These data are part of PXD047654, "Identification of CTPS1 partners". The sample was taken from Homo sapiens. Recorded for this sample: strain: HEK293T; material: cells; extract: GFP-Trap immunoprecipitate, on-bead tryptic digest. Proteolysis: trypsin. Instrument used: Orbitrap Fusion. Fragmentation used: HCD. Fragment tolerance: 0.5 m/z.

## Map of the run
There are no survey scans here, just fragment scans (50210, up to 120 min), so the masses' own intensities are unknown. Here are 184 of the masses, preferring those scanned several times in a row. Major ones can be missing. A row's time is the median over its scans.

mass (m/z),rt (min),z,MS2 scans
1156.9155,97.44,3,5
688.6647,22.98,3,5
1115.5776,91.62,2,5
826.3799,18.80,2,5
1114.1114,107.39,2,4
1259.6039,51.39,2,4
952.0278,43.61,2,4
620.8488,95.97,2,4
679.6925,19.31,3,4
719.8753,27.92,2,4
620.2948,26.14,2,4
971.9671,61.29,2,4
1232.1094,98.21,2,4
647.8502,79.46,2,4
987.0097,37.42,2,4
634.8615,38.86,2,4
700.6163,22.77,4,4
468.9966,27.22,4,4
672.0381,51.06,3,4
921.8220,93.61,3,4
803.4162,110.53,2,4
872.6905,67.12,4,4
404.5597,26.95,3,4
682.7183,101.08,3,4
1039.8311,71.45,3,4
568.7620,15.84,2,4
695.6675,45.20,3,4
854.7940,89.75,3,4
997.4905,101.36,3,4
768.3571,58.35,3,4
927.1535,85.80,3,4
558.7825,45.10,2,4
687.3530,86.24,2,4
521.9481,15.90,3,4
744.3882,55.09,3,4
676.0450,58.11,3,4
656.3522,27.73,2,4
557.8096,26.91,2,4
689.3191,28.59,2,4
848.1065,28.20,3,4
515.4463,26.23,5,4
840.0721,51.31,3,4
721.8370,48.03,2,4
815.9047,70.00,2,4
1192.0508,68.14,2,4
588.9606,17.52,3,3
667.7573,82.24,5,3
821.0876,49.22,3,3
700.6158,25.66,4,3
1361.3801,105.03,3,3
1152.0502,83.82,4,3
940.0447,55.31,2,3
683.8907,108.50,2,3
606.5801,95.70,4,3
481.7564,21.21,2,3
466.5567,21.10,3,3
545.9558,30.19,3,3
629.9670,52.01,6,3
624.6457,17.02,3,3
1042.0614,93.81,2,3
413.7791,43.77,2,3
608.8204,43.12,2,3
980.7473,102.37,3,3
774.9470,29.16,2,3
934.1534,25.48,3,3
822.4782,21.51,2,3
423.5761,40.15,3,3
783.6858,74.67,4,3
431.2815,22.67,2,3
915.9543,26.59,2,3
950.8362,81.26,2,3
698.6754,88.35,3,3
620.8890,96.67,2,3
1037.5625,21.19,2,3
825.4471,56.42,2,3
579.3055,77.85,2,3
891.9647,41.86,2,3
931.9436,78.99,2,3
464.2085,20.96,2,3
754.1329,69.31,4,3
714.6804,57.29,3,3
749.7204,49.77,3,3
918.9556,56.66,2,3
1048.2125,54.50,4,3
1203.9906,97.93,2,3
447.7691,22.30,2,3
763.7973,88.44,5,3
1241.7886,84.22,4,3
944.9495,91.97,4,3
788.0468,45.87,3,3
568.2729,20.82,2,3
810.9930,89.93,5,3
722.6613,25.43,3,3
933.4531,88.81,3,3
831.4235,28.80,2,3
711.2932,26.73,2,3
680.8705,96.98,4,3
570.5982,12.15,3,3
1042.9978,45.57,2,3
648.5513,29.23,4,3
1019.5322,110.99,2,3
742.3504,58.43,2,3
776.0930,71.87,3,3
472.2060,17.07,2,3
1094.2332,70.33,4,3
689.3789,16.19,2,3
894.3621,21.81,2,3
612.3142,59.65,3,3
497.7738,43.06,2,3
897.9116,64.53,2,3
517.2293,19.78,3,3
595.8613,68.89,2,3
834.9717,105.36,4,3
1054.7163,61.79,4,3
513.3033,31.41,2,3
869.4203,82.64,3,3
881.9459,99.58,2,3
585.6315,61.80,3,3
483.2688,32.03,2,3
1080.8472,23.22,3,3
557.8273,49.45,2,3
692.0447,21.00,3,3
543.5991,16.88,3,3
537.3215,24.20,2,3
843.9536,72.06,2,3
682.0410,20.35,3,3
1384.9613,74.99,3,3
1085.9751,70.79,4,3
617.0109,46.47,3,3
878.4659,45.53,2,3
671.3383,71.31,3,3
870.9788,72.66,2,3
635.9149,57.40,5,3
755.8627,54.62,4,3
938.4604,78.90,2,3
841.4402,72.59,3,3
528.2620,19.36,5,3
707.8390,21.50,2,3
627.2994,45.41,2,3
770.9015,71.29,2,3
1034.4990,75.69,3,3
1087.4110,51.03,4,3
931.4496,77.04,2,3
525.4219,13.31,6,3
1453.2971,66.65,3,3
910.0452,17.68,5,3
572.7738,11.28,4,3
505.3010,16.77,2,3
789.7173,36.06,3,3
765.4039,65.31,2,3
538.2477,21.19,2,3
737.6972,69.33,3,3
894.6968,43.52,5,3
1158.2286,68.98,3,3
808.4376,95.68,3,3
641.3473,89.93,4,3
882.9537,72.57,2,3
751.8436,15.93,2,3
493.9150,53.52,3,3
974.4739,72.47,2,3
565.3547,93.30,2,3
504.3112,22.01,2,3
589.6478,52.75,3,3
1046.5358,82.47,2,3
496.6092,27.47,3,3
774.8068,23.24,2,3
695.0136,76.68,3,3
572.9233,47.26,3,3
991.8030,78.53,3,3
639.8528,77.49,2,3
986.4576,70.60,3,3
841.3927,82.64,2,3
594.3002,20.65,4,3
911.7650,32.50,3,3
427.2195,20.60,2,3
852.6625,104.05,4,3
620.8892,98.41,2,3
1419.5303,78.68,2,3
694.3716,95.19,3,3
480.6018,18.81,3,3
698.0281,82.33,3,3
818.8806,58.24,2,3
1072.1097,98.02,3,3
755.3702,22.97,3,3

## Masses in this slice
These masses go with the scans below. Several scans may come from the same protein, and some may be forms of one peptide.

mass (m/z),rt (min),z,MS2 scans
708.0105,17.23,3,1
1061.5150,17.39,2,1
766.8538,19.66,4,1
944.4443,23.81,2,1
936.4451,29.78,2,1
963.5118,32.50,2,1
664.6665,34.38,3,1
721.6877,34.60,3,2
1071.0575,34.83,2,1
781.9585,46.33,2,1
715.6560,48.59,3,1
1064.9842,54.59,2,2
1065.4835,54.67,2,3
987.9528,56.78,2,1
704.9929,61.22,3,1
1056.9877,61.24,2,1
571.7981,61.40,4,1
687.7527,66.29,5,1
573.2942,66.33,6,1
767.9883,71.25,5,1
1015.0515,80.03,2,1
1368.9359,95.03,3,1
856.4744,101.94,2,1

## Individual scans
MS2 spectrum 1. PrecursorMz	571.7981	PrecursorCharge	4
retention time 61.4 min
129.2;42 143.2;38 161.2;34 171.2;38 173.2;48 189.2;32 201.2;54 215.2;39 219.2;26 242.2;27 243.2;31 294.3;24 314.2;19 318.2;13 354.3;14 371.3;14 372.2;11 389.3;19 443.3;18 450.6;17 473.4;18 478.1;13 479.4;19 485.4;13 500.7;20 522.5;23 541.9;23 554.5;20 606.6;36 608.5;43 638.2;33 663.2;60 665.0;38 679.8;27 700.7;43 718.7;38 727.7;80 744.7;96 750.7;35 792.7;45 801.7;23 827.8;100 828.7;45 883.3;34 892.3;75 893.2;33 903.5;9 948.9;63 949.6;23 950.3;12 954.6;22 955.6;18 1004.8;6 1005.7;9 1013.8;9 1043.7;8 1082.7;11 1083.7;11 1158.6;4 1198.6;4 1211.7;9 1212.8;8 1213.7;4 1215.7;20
Potential peptides:
  STAELEAEELEKLQQYKFK, 0.99
Source protein: Targeting protein for Xklp2 (TPX2, Q9ULW0)
Peaks accounted for: [(827.8, "y13^2"), (727.7, "y11^2"), (892.3, "y14^2"), (948.9, "y15^2"), (663.2, "y10^2"), (606.6, "y9^2"), (161.2, "a2"), (189.2, "b2"), (242.2, "b3-H2O"), (294.3, "y2"), (541.9, "y8^2"), (954.6, "y7"), (389.3, "b4"), (371.3, "b4-H2O"), (485.4, "y11^3"), (478.1, "y7^2"), (1082.7, "y8"), (1211.7, "y9"), (1212.8, "y9 isotope"), (1004.8, "y16-NH3^2")]

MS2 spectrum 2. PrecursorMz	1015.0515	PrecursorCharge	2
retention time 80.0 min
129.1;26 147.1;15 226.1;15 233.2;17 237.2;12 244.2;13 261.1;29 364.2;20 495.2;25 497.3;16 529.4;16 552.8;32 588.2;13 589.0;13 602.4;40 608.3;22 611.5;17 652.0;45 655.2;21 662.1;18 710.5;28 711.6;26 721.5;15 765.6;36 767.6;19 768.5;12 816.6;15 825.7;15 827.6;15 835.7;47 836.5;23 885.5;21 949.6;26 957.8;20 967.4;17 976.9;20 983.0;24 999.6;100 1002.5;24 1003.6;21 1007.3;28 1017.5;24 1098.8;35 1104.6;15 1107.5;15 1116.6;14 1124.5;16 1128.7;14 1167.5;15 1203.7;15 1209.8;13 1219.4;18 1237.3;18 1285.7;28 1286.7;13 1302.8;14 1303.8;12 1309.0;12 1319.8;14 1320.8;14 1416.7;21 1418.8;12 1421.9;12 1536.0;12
Potential peptides:
  FLVHNVKELEVLLMCNK, 0.99
Source protein: Large ribosomal subunit protein eL32 (RPL32, P62910)
Peaks accounted for: [(835.7, "y14^2"), (261.1, "y2 or b2"), (710.5, "b6"), (129.1, "y1-H2O"), (949.6, "y8 or b8-H2O"), (495.2, "y4"), (608.3, "y5"), (364.2, "y3"), (611.5, "b5"), (233.2, "a2"), (497.3, "b4"), (147.1, "y1"), (721.5, "y6"), (1319.8, "y11"), (1302.8, "y11-NH3"), (1320.8, "y11 isotope"), (1209.8, "b10"), (244.2, "y2-NH3 or b2-NH3"), (1418.8, "y12"), (1303.8, "y11-NH3 isotope"), (1421.9, "b12")]

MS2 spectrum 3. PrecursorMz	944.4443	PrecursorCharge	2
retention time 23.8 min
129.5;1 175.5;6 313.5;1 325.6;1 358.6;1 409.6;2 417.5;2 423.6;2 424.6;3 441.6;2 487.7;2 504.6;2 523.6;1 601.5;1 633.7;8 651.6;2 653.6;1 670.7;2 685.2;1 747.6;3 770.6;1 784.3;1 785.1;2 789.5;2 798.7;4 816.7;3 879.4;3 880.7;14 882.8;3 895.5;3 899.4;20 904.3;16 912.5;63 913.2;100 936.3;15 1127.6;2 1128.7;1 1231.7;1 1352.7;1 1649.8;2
Potential peptides:
  M(+15.99)GAGLGHGMDRVGSEIER, 0.35
  MGAGLGHGM(+15.99)DRVGSEIER, 0.20
  something unlisted, 0.45
Source protein: Heterogeneous nuclear ribonucleoprotein M (HNRNPM, P52272), if the peptide is right
Peaks accounted for (best match): [(633.7, "y5"), (175.5, "y1"), (789.5, "y7"), (417.5, "y3")]

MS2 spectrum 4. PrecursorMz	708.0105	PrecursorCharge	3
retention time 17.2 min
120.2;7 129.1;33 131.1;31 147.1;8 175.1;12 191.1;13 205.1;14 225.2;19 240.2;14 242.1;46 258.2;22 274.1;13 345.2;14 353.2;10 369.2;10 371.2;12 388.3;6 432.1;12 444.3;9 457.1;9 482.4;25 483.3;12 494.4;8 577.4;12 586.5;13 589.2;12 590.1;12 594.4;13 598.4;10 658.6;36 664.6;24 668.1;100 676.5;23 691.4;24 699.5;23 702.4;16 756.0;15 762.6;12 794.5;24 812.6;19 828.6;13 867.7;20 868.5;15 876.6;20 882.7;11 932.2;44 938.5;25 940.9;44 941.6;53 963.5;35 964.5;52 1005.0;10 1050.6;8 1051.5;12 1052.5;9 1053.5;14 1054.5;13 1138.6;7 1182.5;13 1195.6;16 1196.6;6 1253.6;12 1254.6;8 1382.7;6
Potential peptides:
  LQEQLEKAEDGSSSKEGTSV, 0.99
Source protein: Ribosome-binding protein 1 (RRBP1, Q9P2E9)
Peaks accounted for: [(242.1, "b2"), (932.2, "y18-H2O^2"), (940.9, "y18^2"), (482.4, "b4-NH3"), (938.5, "y10"), (691.4, "y14^2"), (794.5, "y8"), (699.5, "b13-H2O^2"), (867.7, "y17-H2O^2"), (876.6, "y17^2"), (812.6, "y16^2"), (225.2, "b2-NH3"), (702.4, "parent-H2O^3"), (756.0, "y15^2"), (1053.5, "y11"), (205.1, "y2"), (594.4, "b5-H2O"), (1182.5, "y12"), (371.2, "b3"), (1051.5, "b9-H2O"), (1253.6, "y13"), (1005.0, "y19^2"), (353.2, "b3-H2O"), (1052.5, "b9-H2O isotope"), (1254.6, "y13 isotope")]

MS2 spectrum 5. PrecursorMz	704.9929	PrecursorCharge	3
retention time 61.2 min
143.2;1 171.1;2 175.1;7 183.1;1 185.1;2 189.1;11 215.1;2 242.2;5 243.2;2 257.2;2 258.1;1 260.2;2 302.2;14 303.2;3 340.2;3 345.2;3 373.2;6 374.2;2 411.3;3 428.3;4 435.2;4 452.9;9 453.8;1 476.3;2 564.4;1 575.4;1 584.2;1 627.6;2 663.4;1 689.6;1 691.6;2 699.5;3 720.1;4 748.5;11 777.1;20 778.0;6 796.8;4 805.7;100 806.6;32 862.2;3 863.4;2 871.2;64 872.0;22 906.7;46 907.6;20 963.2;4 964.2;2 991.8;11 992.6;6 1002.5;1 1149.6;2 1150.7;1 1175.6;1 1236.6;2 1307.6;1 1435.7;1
Potential peptides:
  MGLAMGGGGGASFDRAIEMER, 0.99
Source protein: Heterogeneous nuclear ribonucleoprotein M (HNRNPM, P52272)
Peaks accounted for: [(805.7, "y16^2"), (871.2, "y17^2"), (906.7, "y18^2"), (777.1, "y15^2"), (302.2, "b3"), (189.1, "b2"), (991.8, "y20^2"), (748.5, "y14^2 or y6"), (452.9, "y7^2"), (175.1, "y1"), (373.2, "b4"), (963.2, "y19^2"), (720.1, "y13^2"), (435.2, "y3"), (345.2, "a4"), (691.6, "y12^2"), (374.2, "b4 isotope")]

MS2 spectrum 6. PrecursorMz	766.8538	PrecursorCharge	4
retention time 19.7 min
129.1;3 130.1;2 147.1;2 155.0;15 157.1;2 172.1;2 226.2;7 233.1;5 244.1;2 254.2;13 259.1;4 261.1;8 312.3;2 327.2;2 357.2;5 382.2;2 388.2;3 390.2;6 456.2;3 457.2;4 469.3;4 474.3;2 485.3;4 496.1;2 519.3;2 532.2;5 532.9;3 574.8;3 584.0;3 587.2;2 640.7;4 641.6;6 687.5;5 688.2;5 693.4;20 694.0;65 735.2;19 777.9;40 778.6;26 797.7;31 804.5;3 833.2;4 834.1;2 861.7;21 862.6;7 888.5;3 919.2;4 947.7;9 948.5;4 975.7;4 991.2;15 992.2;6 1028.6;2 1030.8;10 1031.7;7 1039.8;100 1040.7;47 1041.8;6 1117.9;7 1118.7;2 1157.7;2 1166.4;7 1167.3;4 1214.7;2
Potential peptides:
  MEEESGAPGVPSGN(+0.98)GAPGPKGEGERPAQNEK, 0.95
Source protein: Heterogeneous nuclear ribonucleoprotein M (HNRNPM, P52272)
Peaks accounted for: [(1039.8, "y21^2"), (777.9, "y24^3"), (797.7, "y15^2"), (861.7, "y17^2"), (693.4, "y21^3"), (991.2, "y20^2"), (1030.8, "y21-H2O^2 or y21-NH3^2"), (947.7, "y19^2"), (261.1, "b2"), (233.1, "a2"), (833.2, "y16^2"), (919.2, "y18^2"), (129.1, "y1-H2O"), (888.5, "b9"), (519.3, "b4"), (1028.6, "y9"), (147.1, "y1"), (1214.7, "y11"), (1157.7, "y10")]

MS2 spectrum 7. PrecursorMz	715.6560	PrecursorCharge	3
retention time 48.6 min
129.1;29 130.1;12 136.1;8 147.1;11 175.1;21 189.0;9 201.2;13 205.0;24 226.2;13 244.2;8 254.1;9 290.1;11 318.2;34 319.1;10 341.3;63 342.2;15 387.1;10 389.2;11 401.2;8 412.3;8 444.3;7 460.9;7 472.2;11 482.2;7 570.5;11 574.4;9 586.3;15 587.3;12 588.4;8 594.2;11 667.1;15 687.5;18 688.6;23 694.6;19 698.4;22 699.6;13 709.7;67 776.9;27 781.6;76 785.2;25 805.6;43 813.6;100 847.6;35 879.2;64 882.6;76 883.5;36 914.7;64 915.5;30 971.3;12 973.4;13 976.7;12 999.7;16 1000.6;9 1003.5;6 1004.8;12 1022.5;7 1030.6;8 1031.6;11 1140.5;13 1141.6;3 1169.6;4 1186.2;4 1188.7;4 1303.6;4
Potential peptides:
  M(+15.99)GLAMGGGGGASFDRAIEM(+15.99)ER, 0.95
Source protein: Heterogeneous nuclear ribonucleoprotein M (HNRNPM, P52272)
Peaks accounted for: [(813.6, "y16^2"), (709.7, "parent-H2O^3"), (914.7, "y18^2"), (879.2, "y17^2"), (847.6, "b18^2"), (318.2, "b3"), (785.2, "y15^2"), (205.0, "b2"), (175.1, "y1"), (999.7, "y20^2"), (586.3, "y17^3"), (226.2, "y3^2"), (971.3, "y19^2"), (389.2, "b4"), (290.1, "a3"), (482.2, "b12^2")]

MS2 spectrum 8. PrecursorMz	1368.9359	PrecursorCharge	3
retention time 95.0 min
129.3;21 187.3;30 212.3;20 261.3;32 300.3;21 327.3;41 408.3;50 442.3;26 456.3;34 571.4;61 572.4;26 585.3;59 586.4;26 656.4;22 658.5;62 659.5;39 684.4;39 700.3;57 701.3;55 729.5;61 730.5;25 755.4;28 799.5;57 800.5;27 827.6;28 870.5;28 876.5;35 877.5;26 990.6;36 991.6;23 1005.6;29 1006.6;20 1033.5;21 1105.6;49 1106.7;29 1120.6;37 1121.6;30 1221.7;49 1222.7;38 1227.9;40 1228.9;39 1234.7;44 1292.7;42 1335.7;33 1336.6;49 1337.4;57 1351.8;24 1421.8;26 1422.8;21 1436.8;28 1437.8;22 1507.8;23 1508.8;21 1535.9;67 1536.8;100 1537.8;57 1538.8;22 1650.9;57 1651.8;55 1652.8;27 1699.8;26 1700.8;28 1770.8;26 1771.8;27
Potential peptides:
  TIDNQRVYDETTVDPNDEEVAYDEATDEFASYFNK via the M+1 peak, 0.98
Source protein: Ribosome production factor 1 (RPF1, Q9H9Y2)
Peaks accounted for: [(1536.8, "y13"), (1535.9, "b13"), (658.5, "y5"), (571.4, "y4"), (729.5, "y6"), (1537.8, "y13 isotope"), (1650.9, "b14"), (1651.8, "b14 isotope"), (408.3, "y3"), (1221.7, "y10"), (1105.6, "b9"), (1234.7, "b10"), (1292.7, "y11"), (1227.9, "y21^2"), (1222.7, "y10 isotope"), (1120.6, "y9"), (990.6, "b8"), (876.5, "y7"), (1335.7, "b11"), (261.3, "y2"), (187.3, "a2"), (1121.6, "y9 isotope"), (1106.7, "b9 isotope"), (1005.6, "y8"), (827.6, "b7"), (1436.8, "b12"), (1700.8, "y14 isotope"), (1771.8, "y15 isotope"), (1770.8, "y15"), (1421.8, "y12"), (1699.8, "y14"), (730.5, "y6 isotope"), (991.6, "b8 isotope"), (1507.8, "a13"), (1437.8, "b12 isotope"), (1422.8, "y12 isotope"), (1006.6, "y8 isotope")]

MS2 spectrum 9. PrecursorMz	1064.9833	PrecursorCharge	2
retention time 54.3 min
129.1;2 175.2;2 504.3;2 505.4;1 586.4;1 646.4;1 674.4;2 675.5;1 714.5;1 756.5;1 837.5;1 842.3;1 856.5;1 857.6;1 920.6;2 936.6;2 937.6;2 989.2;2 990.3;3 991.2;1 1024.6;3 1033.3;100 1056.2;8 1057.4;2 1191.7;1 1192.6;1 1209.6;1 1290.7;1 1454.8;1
Potential peptides:
  MGLAMGGGGGASFDRAIEM(+15.99)ER, 0.90
Source protein: Heterogeneous nuclear ribonucleoprotein M (HNRNPM, P52272)
Peaks accounted for: [(1056.2, "parent-H2O^2"), (175.2, "y1"), (504.3, "b5"), (920.6, "y7"), (1209.6, "b14")]

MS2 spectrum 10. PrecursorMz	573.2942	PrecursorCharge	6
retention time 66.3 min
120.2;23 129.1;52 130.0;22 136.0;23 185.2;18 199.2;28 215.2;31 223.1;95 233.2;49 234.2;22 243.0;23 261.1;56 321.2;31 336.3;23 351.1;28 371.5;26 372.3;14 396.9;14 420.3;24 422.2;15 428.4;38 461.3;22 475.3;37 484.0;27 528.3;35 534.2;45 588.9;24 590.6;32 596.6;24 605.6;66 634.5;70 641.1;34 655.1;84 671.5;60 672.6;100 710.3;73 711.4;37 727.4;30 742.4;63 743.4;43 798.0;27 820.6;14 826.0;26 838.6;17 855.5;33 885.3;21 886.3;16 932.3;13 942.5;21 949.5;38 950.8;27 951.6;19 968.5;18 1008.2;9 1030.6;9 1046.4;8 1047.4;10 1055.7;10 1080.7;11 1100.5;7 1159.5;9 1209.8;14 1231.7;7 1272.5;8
Potential peptides:
  FLVHNVKELEVLLM(+15.99)CNKSYCAEIAHNVSSK, 0.99
Source protein: Large ribosomal subunit protein eL32 (RPL32, P62910)
Peaks accounted for: [(655.1, "b11^2"), (710.3, "b6"), (634.5, "y17^3"), (605.6, "b10^2"), (742.4, "y7"), (671.5, "y6"), (261.1, "b2"), (129.1, "y1-H2O"), (233.2, "a2"), (534.2, "y5"), (949.5, "b8-H2O"), (428.4, "y8^2"), (711.4, "b6 isotope"), (528.3, "y10^2"), (855.5, "y8"), (321.2, "y3"), (950.8, "y17^2"), (826.0, "y15^2"), (420.3, "y4"), (336.3, "y6^2"), (136.0, "imm. Y"), (234.2, "y2"), (838.6, "b7"), (820.6, "b7-H2O"), (1209.8, "b10"), (1080.7, "b9"), (1055.7, "y10 or y19-NH3^2")]

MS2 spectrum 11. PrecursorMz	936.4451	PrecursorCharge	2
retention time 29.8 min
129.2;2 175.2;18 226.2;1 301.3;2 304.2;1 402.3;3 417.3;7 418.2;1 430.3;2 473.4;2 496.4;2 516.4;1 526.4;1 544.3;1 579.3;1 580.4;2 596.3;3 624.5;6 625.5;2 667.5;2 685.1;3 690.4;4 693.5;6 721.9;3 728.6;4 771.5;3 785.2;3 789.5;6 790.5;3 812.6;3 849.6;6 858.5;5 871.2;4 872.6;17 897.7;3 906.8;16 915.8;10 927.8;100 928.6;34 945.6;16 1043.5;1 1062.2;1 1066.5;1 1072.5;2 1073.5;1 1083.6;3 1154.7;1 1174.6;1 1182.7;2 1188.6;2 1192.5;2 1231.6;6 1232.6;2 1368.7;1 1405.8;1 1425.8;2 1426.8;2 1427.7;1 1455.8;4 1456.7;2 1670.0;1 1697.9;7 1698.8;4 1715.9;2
Potential peptides:
  MGAGLGHGMDRVGSEIER, 0.99
Source protein: Heterogeneous nuclear ribonucleoprotein M (HNRNPM, P52272)
Peaks accounted for: [(927.8, "parent-H2O^2"), (175.2, "y1"), (945.6, "y8"), (417.3, "y3"), (1697.9, "b17"), (849.6, "b17^2"), (789.5, "y7"), (1231.6, "y11-NH3"), (693.5, "y12^2"), (624.5, "b7"), (1698.8, "b17 isotope"), (1455.8, "b15"), (728.6, "b15^2"), (871.2, "y17^2"), (690.4, "y6"), (721.9, "y13^2"), (1083.6, "b11"), (771.5, "y7-H2O"), (790.5, "y7 isotope"), (812.6, "b9"), (402.3, "a5"), (1425.8, "y13-NH3"), (1456.7, "b15 isotope"), (625.5, "b7 isotope"), (1232.6, "y11-NH3 isotope"), (1426.8, "y13-NH3 isotope"), (1182.7, "b12"), (430.3, "b5"), (418.2, "y3 isotope")]

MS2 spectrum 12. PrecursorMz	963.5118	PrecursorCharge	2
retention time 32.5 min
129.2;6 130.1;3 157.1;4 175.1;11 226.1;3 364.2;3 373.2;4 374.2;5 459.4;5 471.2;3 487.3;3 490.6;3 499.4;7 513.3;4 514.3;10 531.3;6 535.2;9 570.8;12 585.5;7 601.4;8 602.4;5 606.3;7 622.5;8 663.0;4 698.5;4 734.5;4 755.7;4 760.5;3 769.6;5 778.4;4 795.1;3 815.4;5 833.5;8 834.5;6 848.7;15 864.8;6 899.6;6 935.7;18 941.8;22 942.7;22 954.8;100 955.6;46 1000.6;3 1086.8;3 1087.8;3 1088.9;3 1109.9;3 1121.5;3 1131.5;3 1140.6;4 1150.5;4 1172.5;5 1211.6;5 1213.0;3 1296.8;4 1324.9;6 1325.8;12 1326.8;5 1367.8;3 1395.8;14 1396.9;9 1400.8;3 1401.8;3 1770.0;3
Potential peptides:
  RSGASAAPAASAAAALAPSATR, 0.99
Source protein: a variant or close relative of Centromere protein V (CENPV, Q7Z7K6)
Peaks accounted for: [(954.8, "parent-H2O^2"), (1395.8, "b17"), (1325.8, "y15"), (175.1, "y1"), (514.3, "y5-NH3"), (1396.9, "y16"), (535.2, "b13^2 or y12-H2O^2"), (601.4, "b7"), (585.5, "y6-NH3"), (1324.9, "b16"), (531.3, "y5"), (129.2, "a1"), (899.6, "a11"), (602.4, "y6"), (1326.8, "y15 isotope"), (1211.6, "b15"), (459.4, "b5"), (157.1, "y1-H2O"), (1296.8, "a16"), (1140.6, "b14"), (734.5, "y17^2"), (1770.0, "y21"), (1367.8, "a17"), (1086.8, "y12"), (226.1, "b2-H2O")]

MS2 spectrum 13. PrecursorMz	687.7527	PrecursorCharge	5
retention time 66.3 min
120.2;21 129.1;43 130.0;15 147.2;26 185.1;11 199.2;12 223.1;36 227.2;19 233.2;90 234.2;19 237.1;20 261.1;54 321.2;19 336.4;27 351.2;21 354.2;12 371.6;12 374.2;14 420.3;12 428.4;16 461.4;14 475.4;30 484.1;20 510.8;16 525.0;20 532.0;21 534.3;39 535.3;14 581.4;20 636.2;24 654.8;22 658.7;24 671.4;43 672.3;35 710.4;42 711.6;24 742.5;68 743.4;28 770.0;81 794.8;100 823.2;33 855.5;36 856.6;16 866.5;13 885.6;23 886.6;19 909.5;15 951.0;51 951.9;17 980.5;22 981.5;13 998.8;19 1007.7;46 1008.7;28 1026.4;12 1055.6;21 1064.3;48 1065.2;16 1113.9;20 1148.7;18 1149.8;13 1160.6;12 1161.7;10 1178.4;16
Same neutral mass as scan 10, in a different charge state and at about the same time. The peaks in common include that scan's y4, y5, y6, y6^2, y7, y8, y8^2 and y17^2.
Potential peptides:
  FLVHNVKELEVLLM(+15.99)CNKSYCAEIAHNVSSK, 0.99
Source protein: Large ribosomal subunit protein eL32 (RPL32, P62910)
Peaks accounted for: [(233.2, "a2"), (742.5, "y7"), (261.1, "b2"), (951.0, "y17^2"), (1064.3, "y19^2"), (1007.7, "y18^2"), (671.4, "y6"), (129.1, "y1-H2O"), (710.4, "b6"), (534.3, "y5"), (855.5, "y8"), (743.4, "y7 isotope"), (336.4, "y6^2"), (147.2, "y1"), (980.5, "y26^3"), (120.2, "imm. F"), (1055.6, "y10"), (234.2, "y2"), (321.2, "y3"), (1178.4, "y21^2"), (856.6, "y8 isotope"), (428.4, "y8^2"), (535.3, "y5 isotope"), (866.5, "y23^3"), (420.3, "y4")]

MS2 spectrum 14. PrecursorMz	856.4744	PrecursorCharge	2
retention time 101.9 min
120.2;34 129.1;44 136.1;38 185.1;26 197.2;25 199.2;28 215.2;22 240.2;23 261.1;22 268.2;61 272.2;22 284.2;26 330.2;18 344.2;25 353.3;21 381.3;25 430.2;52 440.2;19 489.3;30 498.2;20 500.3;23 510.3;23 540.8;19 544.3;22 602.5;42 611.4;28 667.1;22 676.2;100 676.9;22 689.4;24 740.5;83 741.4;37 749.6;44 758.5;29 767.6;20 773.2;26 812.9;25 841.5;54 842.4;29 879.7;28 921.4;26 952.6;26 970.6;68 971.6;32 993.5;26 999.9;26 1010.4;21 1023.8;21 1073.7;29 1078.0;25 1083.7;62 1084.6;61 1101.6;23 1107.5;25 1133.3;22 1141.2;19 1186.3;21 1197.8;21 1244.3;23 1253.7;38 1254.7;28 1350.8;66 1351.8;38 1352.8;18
Potential peptides:
  LTFPGILETPVNPWK, 0.99
Source protein: DNA polymerase theta (POLQ, O75417)
Peaks accounted for: [(676.2, "y12^2"), (740.5, "y6"), (970.6, "y8"), (1350.8, "y12"), (1083.7, "y9"), (841.5, "y7"), (430.2, "y3"), (749.6, "y13^2"), (129.1, "y1-H2O"), (1351.8, "y12 isotope"), (1253.7, "y11"), (741.4, "y6 isotope"), (120.2, "imm. F"), (971.6, "y8 isotope"), (842.4, "y7 isotope"), (611.4, "b6-H2O"), (1254.7, "y11 isotope"), (197.2, "b2-H2O"), (344.2, "b3-H2O"), (667.1, "y12-H2O^2"), (215.2, "b2"), (544.3, "y4"), (498.2, "b5-H2O")]

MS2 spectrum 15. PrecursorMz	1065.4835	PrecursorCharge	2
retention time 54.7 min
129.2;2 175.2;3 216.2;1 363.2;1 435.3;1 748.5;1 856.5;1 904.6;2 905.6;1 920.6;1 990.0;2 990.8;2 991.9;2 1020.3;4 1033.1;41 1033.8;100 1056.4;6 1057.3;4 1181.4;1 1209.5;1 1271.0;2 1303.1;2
Potential peptides:
  M(+15.99)GLAMGGGGGASFDRAIEMER via the M+1 peak, 0.35
  MGLAM(+15.99)GGGGGASFDRAIEMER via the M+1 peak, 0.25
  something unlisted, 0.40
Source protein: Heterogeneous nuclear ribonucleoprotein M (HNRNPM, P52272), if the peptide is right
Peaks accounted for (best match): [(175.2, "y1"), (904.6, "y7"), (905.6, "y7 isotope"), (435.3, "y3")]

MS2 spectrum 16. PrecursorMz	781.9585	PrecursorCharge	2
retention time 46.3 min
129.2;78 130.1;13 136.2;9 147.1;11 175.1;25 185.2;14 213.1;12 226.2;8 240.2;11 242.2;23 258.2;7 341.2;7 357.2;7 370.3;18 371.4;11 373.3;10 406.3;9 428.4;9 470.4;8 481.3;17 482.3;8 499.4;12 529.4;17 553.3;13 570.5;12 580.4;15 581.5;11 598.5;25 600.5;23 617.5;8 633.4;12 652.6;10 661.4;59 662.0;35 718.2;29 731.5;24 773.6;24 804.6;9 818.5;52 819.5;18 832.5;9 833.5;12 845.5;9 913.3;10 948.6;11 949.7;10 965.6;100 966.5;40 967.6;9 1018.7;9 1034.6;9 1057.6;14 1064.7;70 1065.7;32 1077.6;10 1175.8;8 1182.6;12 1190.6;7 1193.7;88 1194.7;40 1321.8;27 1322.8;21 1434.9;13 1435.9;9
Potential peptides:
  KLKEVFSMAGVVVR, 0.99
Source protein: Heterogeneous nuclear ribonucleoprotein M (HNRNPM, P52272)
Peaks accounted for: [(965.6, "y9"), (1193.7, "y11"), (1064.7, "y10"), (661.4, "y12^2"), (818.5, "y8"), (966.5, "y9 isotope"), (1194.7, "y11 isotope"), (1065.7, "y10 isotope"), (718.2, "y13^2"), (1321.8, "y12"), (175.1, "y1"), (598.5, "b5"), (731.5, "y7"), (242.2, "b2"), (600.5, "y6"), (1322.8, "y12 isotope"), (819.5, "y8 isotope"), (370.3, "b3"), (481.3, "b4-H2O"), (529.4, "y5"), (580.4, "b5-H2O"), (1434.9, "y13"), (499.4, "b4"), (570.5, "a5"), (652.6, "y12-H2O^2"), (373.3, "y3"), (832.5, "b7"), (1034.6, "b9"), (804.6, "a7"), (1435.9, "y13 isotope"), (1175.8, "y11-H2O"), (1190.6, "b11")]

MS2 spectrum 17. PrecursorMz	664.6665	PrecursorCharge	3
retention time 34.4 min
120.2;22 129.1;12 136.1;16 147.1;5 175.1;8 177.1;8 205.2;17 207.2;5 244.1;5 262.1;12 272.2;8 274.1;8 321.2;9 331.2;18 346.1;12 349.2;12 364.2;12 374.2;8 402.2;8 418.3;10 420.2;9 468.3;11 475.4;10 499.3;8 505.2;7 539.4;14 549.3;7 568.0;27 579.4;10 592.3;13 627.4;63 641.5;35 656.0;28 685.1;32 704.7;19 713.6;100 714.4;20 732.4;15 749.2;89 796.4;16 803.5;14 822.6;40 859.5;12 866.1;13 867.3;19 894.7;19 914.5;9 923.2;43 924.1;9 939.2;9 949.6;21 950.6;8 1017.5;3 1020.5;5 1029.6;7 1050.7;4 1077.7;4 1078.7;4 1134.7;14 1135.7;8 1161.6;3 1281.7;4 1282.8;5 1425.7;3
Potential peptides:
  FGGSFAGSFGGAGGHAPGVARK, 0.99
Source protein: Heterogeneous nuclear ribonucleoprotein M (HNRNPM, P52272)
Peaks accounted for: [(713.6, "y16^2"), (749.2, "y17^2"), (627.4, "y6"), (923.2, "y21^2"), (822.6, "y18^2"), (641.5, "y14^2"), (685.1, "y15^2"), (568.0, "y13^2"), (120.2, "imm. F"), (949.6, "y10"), (894.7, "y20^2"), (704.7, "y16-H2O^2"), (331.2, "b4-H2O"), (205.2, "b2"), (539.4, "y12^2 or a6"), (1134.7, "y13"), (866.1, "y19^2"), (349.2, "b4"), (129.1, "y1-H2O"), (262.1, "b3"), (468.3, "a5"), (475.4, "y10^2"), (579.4, "b14^2"), (418.3, "y8^2"), (321.2, "a4"), (177.1, "a2"), (1135.7, "y13 isotope"), (950.6, "y10 isotope"), (374.2, "y3"), (175.1, "b4^2"), (549.3, "b6-H2O"), (244.1, "b3-H2O"), (1020.5, "y11"), (147.1, "y1"), (1281.7, "y14"), (1077.7, "y12"), (1425.7, "y16")]

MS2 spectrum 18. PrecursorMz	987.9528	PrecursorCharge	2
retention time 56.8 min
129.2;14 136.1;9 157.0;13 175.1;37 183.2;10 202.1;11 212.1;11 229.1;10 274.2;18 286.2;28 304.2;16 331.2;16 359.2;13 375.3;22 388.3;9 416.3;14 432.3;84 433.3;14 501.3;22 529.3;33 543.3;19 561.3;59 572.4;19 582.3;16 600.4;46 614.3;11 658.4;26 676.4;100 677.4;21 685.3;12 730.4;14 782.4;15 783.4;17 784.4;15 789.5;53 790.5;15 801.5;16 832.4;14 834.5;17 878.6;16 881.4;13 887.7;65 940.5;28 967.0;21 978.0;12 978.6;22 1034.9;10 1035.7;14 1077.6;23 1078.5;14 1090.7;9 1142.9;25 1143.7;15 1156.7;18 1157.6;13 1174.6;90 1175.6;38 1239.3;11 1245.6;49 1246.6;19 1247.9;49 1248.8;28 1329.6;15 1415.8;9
Potential peptides:
  SNPGGFGIAPHC(+47.98)LDEGTVR, 0.90
Source protein: Centromere protein V (CENPV, Q7Z7K6)
Peaks accounted for: [(676.4, "y6"), (1174.6, "y10"), (432.3, "y4"), (887.7, "y17^2"), (561.3, "y5"), (789.5, "y7"), (1245.6, "y11"), (600.4, "b7-NH3"), (1175.6, "y10 isotope"), (175.1, "y1"), (940.5, "y8"), (658.4, "y6-H2O"), (1077.6, "y9"), (375.3, "y3"), (677.4, "y6 isotope"), (1246.6, "y11 isotope"), (543.3, "b6-NH3 or y5-H2O"), (274.2, "y2"), (783.4, "b9-H2O"), (801.5, "b9"), (790.5, "y7 isotope"), (730.4, "b8"), (1035.7, "b11"), (1078.5, "y9 isotope"), (433.3, "y4 isotope"), (202.1, "b2"), (1415.8, "y13")]

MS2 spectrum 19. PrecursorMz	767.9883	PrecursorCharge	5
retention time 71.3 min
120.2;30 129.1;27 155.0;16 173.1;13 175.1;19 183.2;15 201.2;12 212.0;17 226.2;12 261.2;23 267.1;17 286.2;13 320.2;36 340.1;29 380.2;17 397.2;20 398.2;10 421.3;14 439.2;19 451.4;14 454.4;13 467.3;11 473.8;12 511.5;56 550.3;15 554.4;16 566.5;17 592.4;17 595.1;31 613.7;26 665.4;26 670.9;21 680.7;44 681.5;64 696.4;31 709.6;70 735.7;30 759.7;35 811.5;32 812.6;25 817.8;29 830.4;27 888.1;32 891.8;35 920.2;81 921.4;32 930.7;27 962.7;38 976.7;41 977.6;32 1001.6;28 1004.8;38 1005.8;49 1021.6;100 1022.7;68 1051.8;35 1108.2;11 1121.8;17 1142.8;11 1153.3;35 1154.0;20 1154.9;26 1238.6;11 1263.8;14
Potential peptides:
  GDFFPPERPQQLPHGLGGIGM(+15.99)GLGPGGQPIDANHLNK via the M+1 peak, 0.80
  something unlisted, 0.20
Source protein: Heterogeneous nuclear ribonucleoprotein M (HNRNPM, P52272), if the peptide is right
Peaks accounted for: [(1021.6, "y9"), (709.6, "y14^2"), (511.5, "y4"), (320.2, "b3"), (1153.3, "b22^2"), (811.5, "y7"), (696.4, "y6"), (120.2, "imm. F"), (129.1, "y1-H2O"), (1154.9, "b34^3 or y24-H2O^2"), (261.2, "y2"), (439.2, "a4"), (155.0, "b2-H2O"), (1263.8, "y12"), (173.1, "b2"), (473.8, "b8^2"), (467.3, "b4")]

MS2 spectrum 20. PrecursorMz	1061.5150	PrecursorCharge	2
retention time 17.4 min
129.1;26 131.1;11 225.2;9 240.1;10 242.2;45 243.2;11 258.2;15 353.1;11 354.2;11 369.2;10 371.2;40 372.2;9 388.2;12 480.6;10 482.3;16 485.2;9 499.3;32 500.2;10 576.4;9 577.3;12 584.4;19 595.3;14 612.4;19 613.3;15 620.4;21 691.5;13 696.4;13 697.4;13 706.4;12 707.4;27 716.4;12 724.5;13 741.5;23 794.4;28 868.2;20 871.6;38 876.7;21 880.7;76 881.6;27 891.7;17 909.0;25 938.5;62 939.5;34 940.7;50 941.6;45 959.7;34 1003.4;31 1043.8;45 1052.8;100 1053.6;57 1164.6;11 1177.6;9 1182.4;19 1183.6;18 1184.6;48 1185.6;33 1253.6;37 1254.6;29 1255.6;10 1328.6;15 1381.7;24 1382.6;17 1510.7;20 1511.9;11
Same neutral mass as scan 4, at another charge and at about the same time. Shared peaks include scan 4's b2, b3, y8, y10, y11, y13, y14^2 and y17^2.
Potential peptides:
  LQEQLEKAEDGSSSKEGTSV, 0.99
Source protein: Ribosome-binding protein 1 (RRBP1, Q9P2E9)
Peaks accounted for: [(1052.8, "parent-H2O^2"), (880.7, "b16^2"), (938.5, "y10"), (1053.6, "y11"), (940.7, "b8"), (1184.6, "b10"), (242.2, "b2"), (371.2, "b3"), (1253.6, "y13"), (959.7, "b18^2"), (939.5, "y10 isotope"), (1185.6, "b10 isotope"), (499.3, "b4"), (1254.6, "y13 isotope"), (794.4, "y8"), (707.4, "y7"), (909.0, "b17^2"), (1381.7, "y14"), (741.5, "b6"), (876.7, "y17^2"), (620.4, "y6"), (1510.7, "y15"), (584.4, "a5"), (612.4, "b5"), (1382.6, "y14 isotope"), (482.3, "b4-NH3"), (1328.6, "b12"), (595.3, "b5-NH3"), (691.5, "y14^2"), (724.5, "b6-NH3"), (1511.9, "y15 isotope"), (354.2, "b3-NH3"), (1164.6, "y12-H2O"), (500.2, "b4 isotope"), (372.2, "b3 isotope"), (225.2, "b2-NH3")]

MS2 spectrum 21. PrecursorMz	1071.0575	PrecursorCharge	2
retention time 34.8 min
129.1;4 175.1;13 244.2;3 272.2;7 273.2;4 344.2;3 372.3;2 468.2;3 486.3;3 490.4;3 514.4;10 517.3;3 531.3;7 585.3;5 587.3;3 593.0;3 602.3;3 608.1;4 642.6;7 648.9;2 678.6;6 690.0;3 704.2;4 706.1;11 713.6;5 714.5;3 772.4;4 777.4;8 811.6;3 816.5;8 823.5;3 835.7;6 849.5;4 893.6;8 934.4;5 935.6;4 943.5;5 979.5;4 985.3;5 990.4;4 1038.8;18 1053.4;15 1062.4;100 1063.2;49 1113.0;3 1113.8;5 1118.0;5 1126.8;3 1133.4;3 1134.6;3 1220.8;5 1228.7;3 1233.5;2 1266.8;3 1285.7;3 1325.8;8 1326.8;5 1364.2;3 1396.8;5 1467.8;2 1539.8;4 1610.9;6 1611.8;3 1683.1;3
Potential peptides:
  RSGASGASAAPAASAAAALAPSATR, 0.99
Source protein: Centromere protein V (CENPV, Q7Z7K6)
Peaks accounted for: [(1062.4, "parent-H2O^2"), (175.1, "y1"), (514.4, "y5-NH3"), (816.5, "b10"), (1325.8, "y15"), (531.3, "y5"), (1610.9, "b20"), (585.3, "y6-NH3"), (1326.8, "y15 isotope"), (1396.8, "y16"), (1539.8, "b19"), (129.1, "a1"), (602.3, "y6"), (244.2, "b2"), (587.3, "b7"), (1611.8, "b20 isotope"), (1683.1, "y20"), (1228.7, "y14"), (344.2, "a4"), (1266.8, "b16-H2O"), (372.3, "b4"), (1467.8, "y17")]

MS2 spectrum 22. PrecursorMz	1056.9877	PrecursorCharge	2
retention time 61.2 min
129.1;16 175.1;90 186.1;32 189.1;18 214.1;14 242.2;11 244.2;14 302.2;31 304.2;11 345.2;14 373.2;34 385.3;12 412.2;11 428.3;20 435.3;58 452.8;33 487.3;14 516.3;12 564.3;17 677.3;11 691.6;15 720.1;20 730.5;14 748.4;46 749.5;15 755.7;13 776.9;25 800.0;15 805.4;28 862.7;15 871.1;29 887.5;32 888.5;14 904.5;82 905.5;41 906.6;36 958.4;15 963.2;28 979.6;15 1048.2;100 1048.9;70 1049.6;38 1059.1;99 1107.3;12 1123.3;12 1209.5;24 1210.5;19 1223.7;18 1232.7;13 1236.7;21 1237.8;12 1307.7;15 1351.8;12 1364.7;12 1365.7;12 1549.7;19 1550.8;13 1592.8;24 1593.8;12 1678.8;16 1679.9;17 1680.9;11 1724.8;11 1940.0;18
The same neutral mass as scan 5, at another charge and at about the same time. Recurring here: that scan's y1, y3, y12^2, y13^2, y15^2, y16^2, y17^2 and y19^2.
Potential peptides:
  MGLAMGGGGGASFDRAIEMER, 0.99
Source protein: Heterogeneous nuclear ribonucleoprotein M (HNRNPM, P52272)
Peaks accounted for: [(1048.2, "parent-H2O^2"), (175.1, "y1"), (904.5, "y7"), (1048.9, "parent-NH3^2"), (435.3, "y3"), (748.4, "y6"), (905.5, "y7 isotope"), (373.2, "b4"), (887.5, "y7-NH3"), (302.2, "b3"), (871.1, "y17^2"), (805.4, "y16^2"), (963.2, "y19^2"), (776.9, "y15^2"), (1209.5, "b14"), (1592.8, "y16-NH3"), (720.1, "y13^2"), (1210.5, "b14 isotope"), (1549.7, "b17"), (189.1, "b2"), (1679.9, "b18 isotope"), (564.3, "y4"), (1678.8, "b18"), (749.5, "y6 isotope"), (1307.7, "y11-NH3"), (691.6, "y12^2"), (487.3, "b5-NH3"), (730.5, "y6-H2O"), (888.5, "y7-NH3 isotope"), (345.2, "a4"), (1550.8, "b17 isotope"), (1593.8, "y16-NH3 isotope"), (1364.7, "y12-NH3"), (677.3, "y5"), (304.2, "y2")]

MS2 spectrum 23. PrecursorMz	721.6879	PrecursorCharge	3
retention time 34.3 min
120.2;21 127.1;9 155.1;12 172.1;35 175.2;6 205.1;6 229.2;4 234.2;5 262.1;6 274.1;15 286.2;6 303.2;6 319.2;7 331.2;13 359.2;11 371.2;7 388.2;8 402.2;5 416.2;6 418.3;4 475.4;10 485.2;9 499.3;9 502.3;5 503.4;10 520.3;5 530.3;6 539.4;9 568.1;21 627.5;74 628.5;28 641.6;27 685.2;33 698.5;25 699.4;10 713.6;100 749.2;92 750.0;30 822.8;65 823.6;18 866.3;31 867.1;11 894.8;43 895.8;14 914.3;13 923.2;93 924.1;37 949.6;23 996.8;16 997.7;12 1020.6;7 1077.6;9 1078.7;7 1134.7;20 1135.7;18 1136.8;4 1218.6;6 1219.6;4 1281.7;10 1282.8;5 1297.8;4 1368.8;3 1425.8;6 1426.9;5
Compared with scan 17, this peptide measures about 171.06 Da heavier. Shared peaks include scan 17's y15^2, y16, y16^2, y17^2, y18^2, y19^2, y20^2 and y21^2. Moved by the same mass: that scan's b4 to 520.3 (b6 here).
Potential peptides:
  GNFGGSFAGSFGGAGGHAPGVARK, 0.99
Source protein: Heterogeneous nuclear ribonucleoprotein M (HNRNPM, P52272)
Peaks accounted for: [(713.6, "y16^2"), (923.2, "y21^2"), (749.2, "y17^2"), (627.5, "y6"), (822.8, "y18^2"), (894.8, "y20^2"), (172.1, "b2"), (685.2, "y15^2"), (866.3, "y19^2"), (628.5, "y6 isotope"), (641.6, "y14^2"), (698.5, "y7"), (949.6, "y10"), (568.1, "y13^2"), (120.2, "imm. F"), (1134.7, "y13"), (1135.7, "y13 isotope"), (996.8, "y22^2"), (155.1, "b2-NH3"), (359.2, "b4-NH3"), (1281.7, "y14"), (699.4, "y7 isotope"), (475.4, "y10^2"), (539.4, "y12^2"), (1077.6, "y12"), (319.2, "b3"), (1020.6, "y11"), (1078.7, "y12 isotope"), (303.2, "y2"), (416.2, "b5-NH3"), (286.2, "y2-NH3"), (1425.8, "y16"), (1282.8, "y14 isotope"), (1426.9, "y16 isotope"), (520.3, "b6"), (502.3, "b6-H2O"), (418.3, "y8^2"), (1368.8, "y15")]

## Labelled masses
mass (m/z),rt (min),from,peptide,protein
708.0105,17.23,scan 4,LQEQLEKAEDGSSSKEGTSV,RRBP1
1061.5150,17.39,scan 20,LQEQLEKAEDGSSSKEGTSV,RRBP1
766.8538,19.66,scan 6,MEEESGAPGVPSGN(+0.98)GAPGPKGEGERPAQNEK,HNRNPM
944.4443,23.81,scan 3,M(+15.99)GAGLGHGMDRVGSEIER (only a guess),"HNRNPM, if the peptide is right"
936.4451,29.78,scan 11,MGAGLGHGMDRVGSEIER,HNRNPM
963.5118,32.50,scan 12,RSGASAAPAASAAAALAPSATR,a variant or close relative of CENPV
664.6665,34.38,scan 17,FGGSFAGSFGGAGGHAPGVARK,HNRNPM
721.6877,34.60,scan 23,GNFGGSFAGSFGGAGGHAPGVARK,HNRNPM
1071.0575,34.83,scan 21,RSGASGASAAPAASAAAALAPSATR,CENPV
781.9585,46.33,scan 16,KLKEVFSMAGVVVR,HNRNPM
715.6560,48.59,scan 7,M(+15.99)GLAMGGGGGASFDRAIEM(+15.99)ER,HNRNPM
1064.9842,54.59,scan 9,MGLAMGGGGGASFDRAIEM(+15.99)ER,HNRNPM
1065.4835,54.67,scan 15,M(+15.99)GLAMGGGGGASFDRAIEMER via the M+1 peak (only a guess),"HNRNPM, if the peptide is right"
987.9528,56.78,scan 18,SNPGGFGIAPHC(+47.98)LDEGTVR,CENPV
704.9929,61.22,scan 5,MGLAMGGGGGASFDRAIEMER,HNRNPM
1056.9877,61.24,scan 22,MGLAMGGGGGASFDRAIEMER,HNRNPM
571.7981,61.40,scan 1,STAELEAEELEKLQQYKFK,TPX2
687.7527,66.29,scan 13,FLVHNVKELEVLLM(+15.99)CNKSYCAEIAHNVSSK,RPL32
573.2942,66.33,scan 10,FLVHNVKELEVLLM(+15.99)CNKSYCAEIAHNVSSK,RPL32
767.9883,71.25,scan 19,GDFFPPERPQQLPHGLGGIGM(+15.99)GLGPGGQPIDANHLNK via the M+1 peak (uncertain),"HNRNPM, if the peptide is right"
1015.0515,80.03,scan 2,FLVHNVKELEVLLMCNK,RPL32
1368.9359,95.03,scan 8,TIDNQRVYDETTVDPNDEEVAYDEATDEFASYFNK via the M+1 peak,RPF1
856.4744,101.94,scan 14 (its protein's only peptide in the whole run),LTFPGILETPVNPWK,POLQ (rests on one peptide)

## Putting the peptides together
- Scans 2, 10 and 13: 2 peptides of Large ribosomal subunit protein eL32 (RPL32, P62910). These scans cover residues 77-106 of its 135 residues.
- Scans 5, 6, 7, 9, 11, 16, 17, 22 and 23: 6 peptides of Heterogeneous nuclear ribonucleoprotein M (HNRNPM, P52272). These scans cover residues 18-48, 219-232, 419-436 and 607-651 of its 730 residues. Scans 3, 15 and 19 may belong here too.
- Scans 12, 18 and 21: 3 peptides of Centromere protein V (CENPV, Q7Z7K6) or of its close relatives.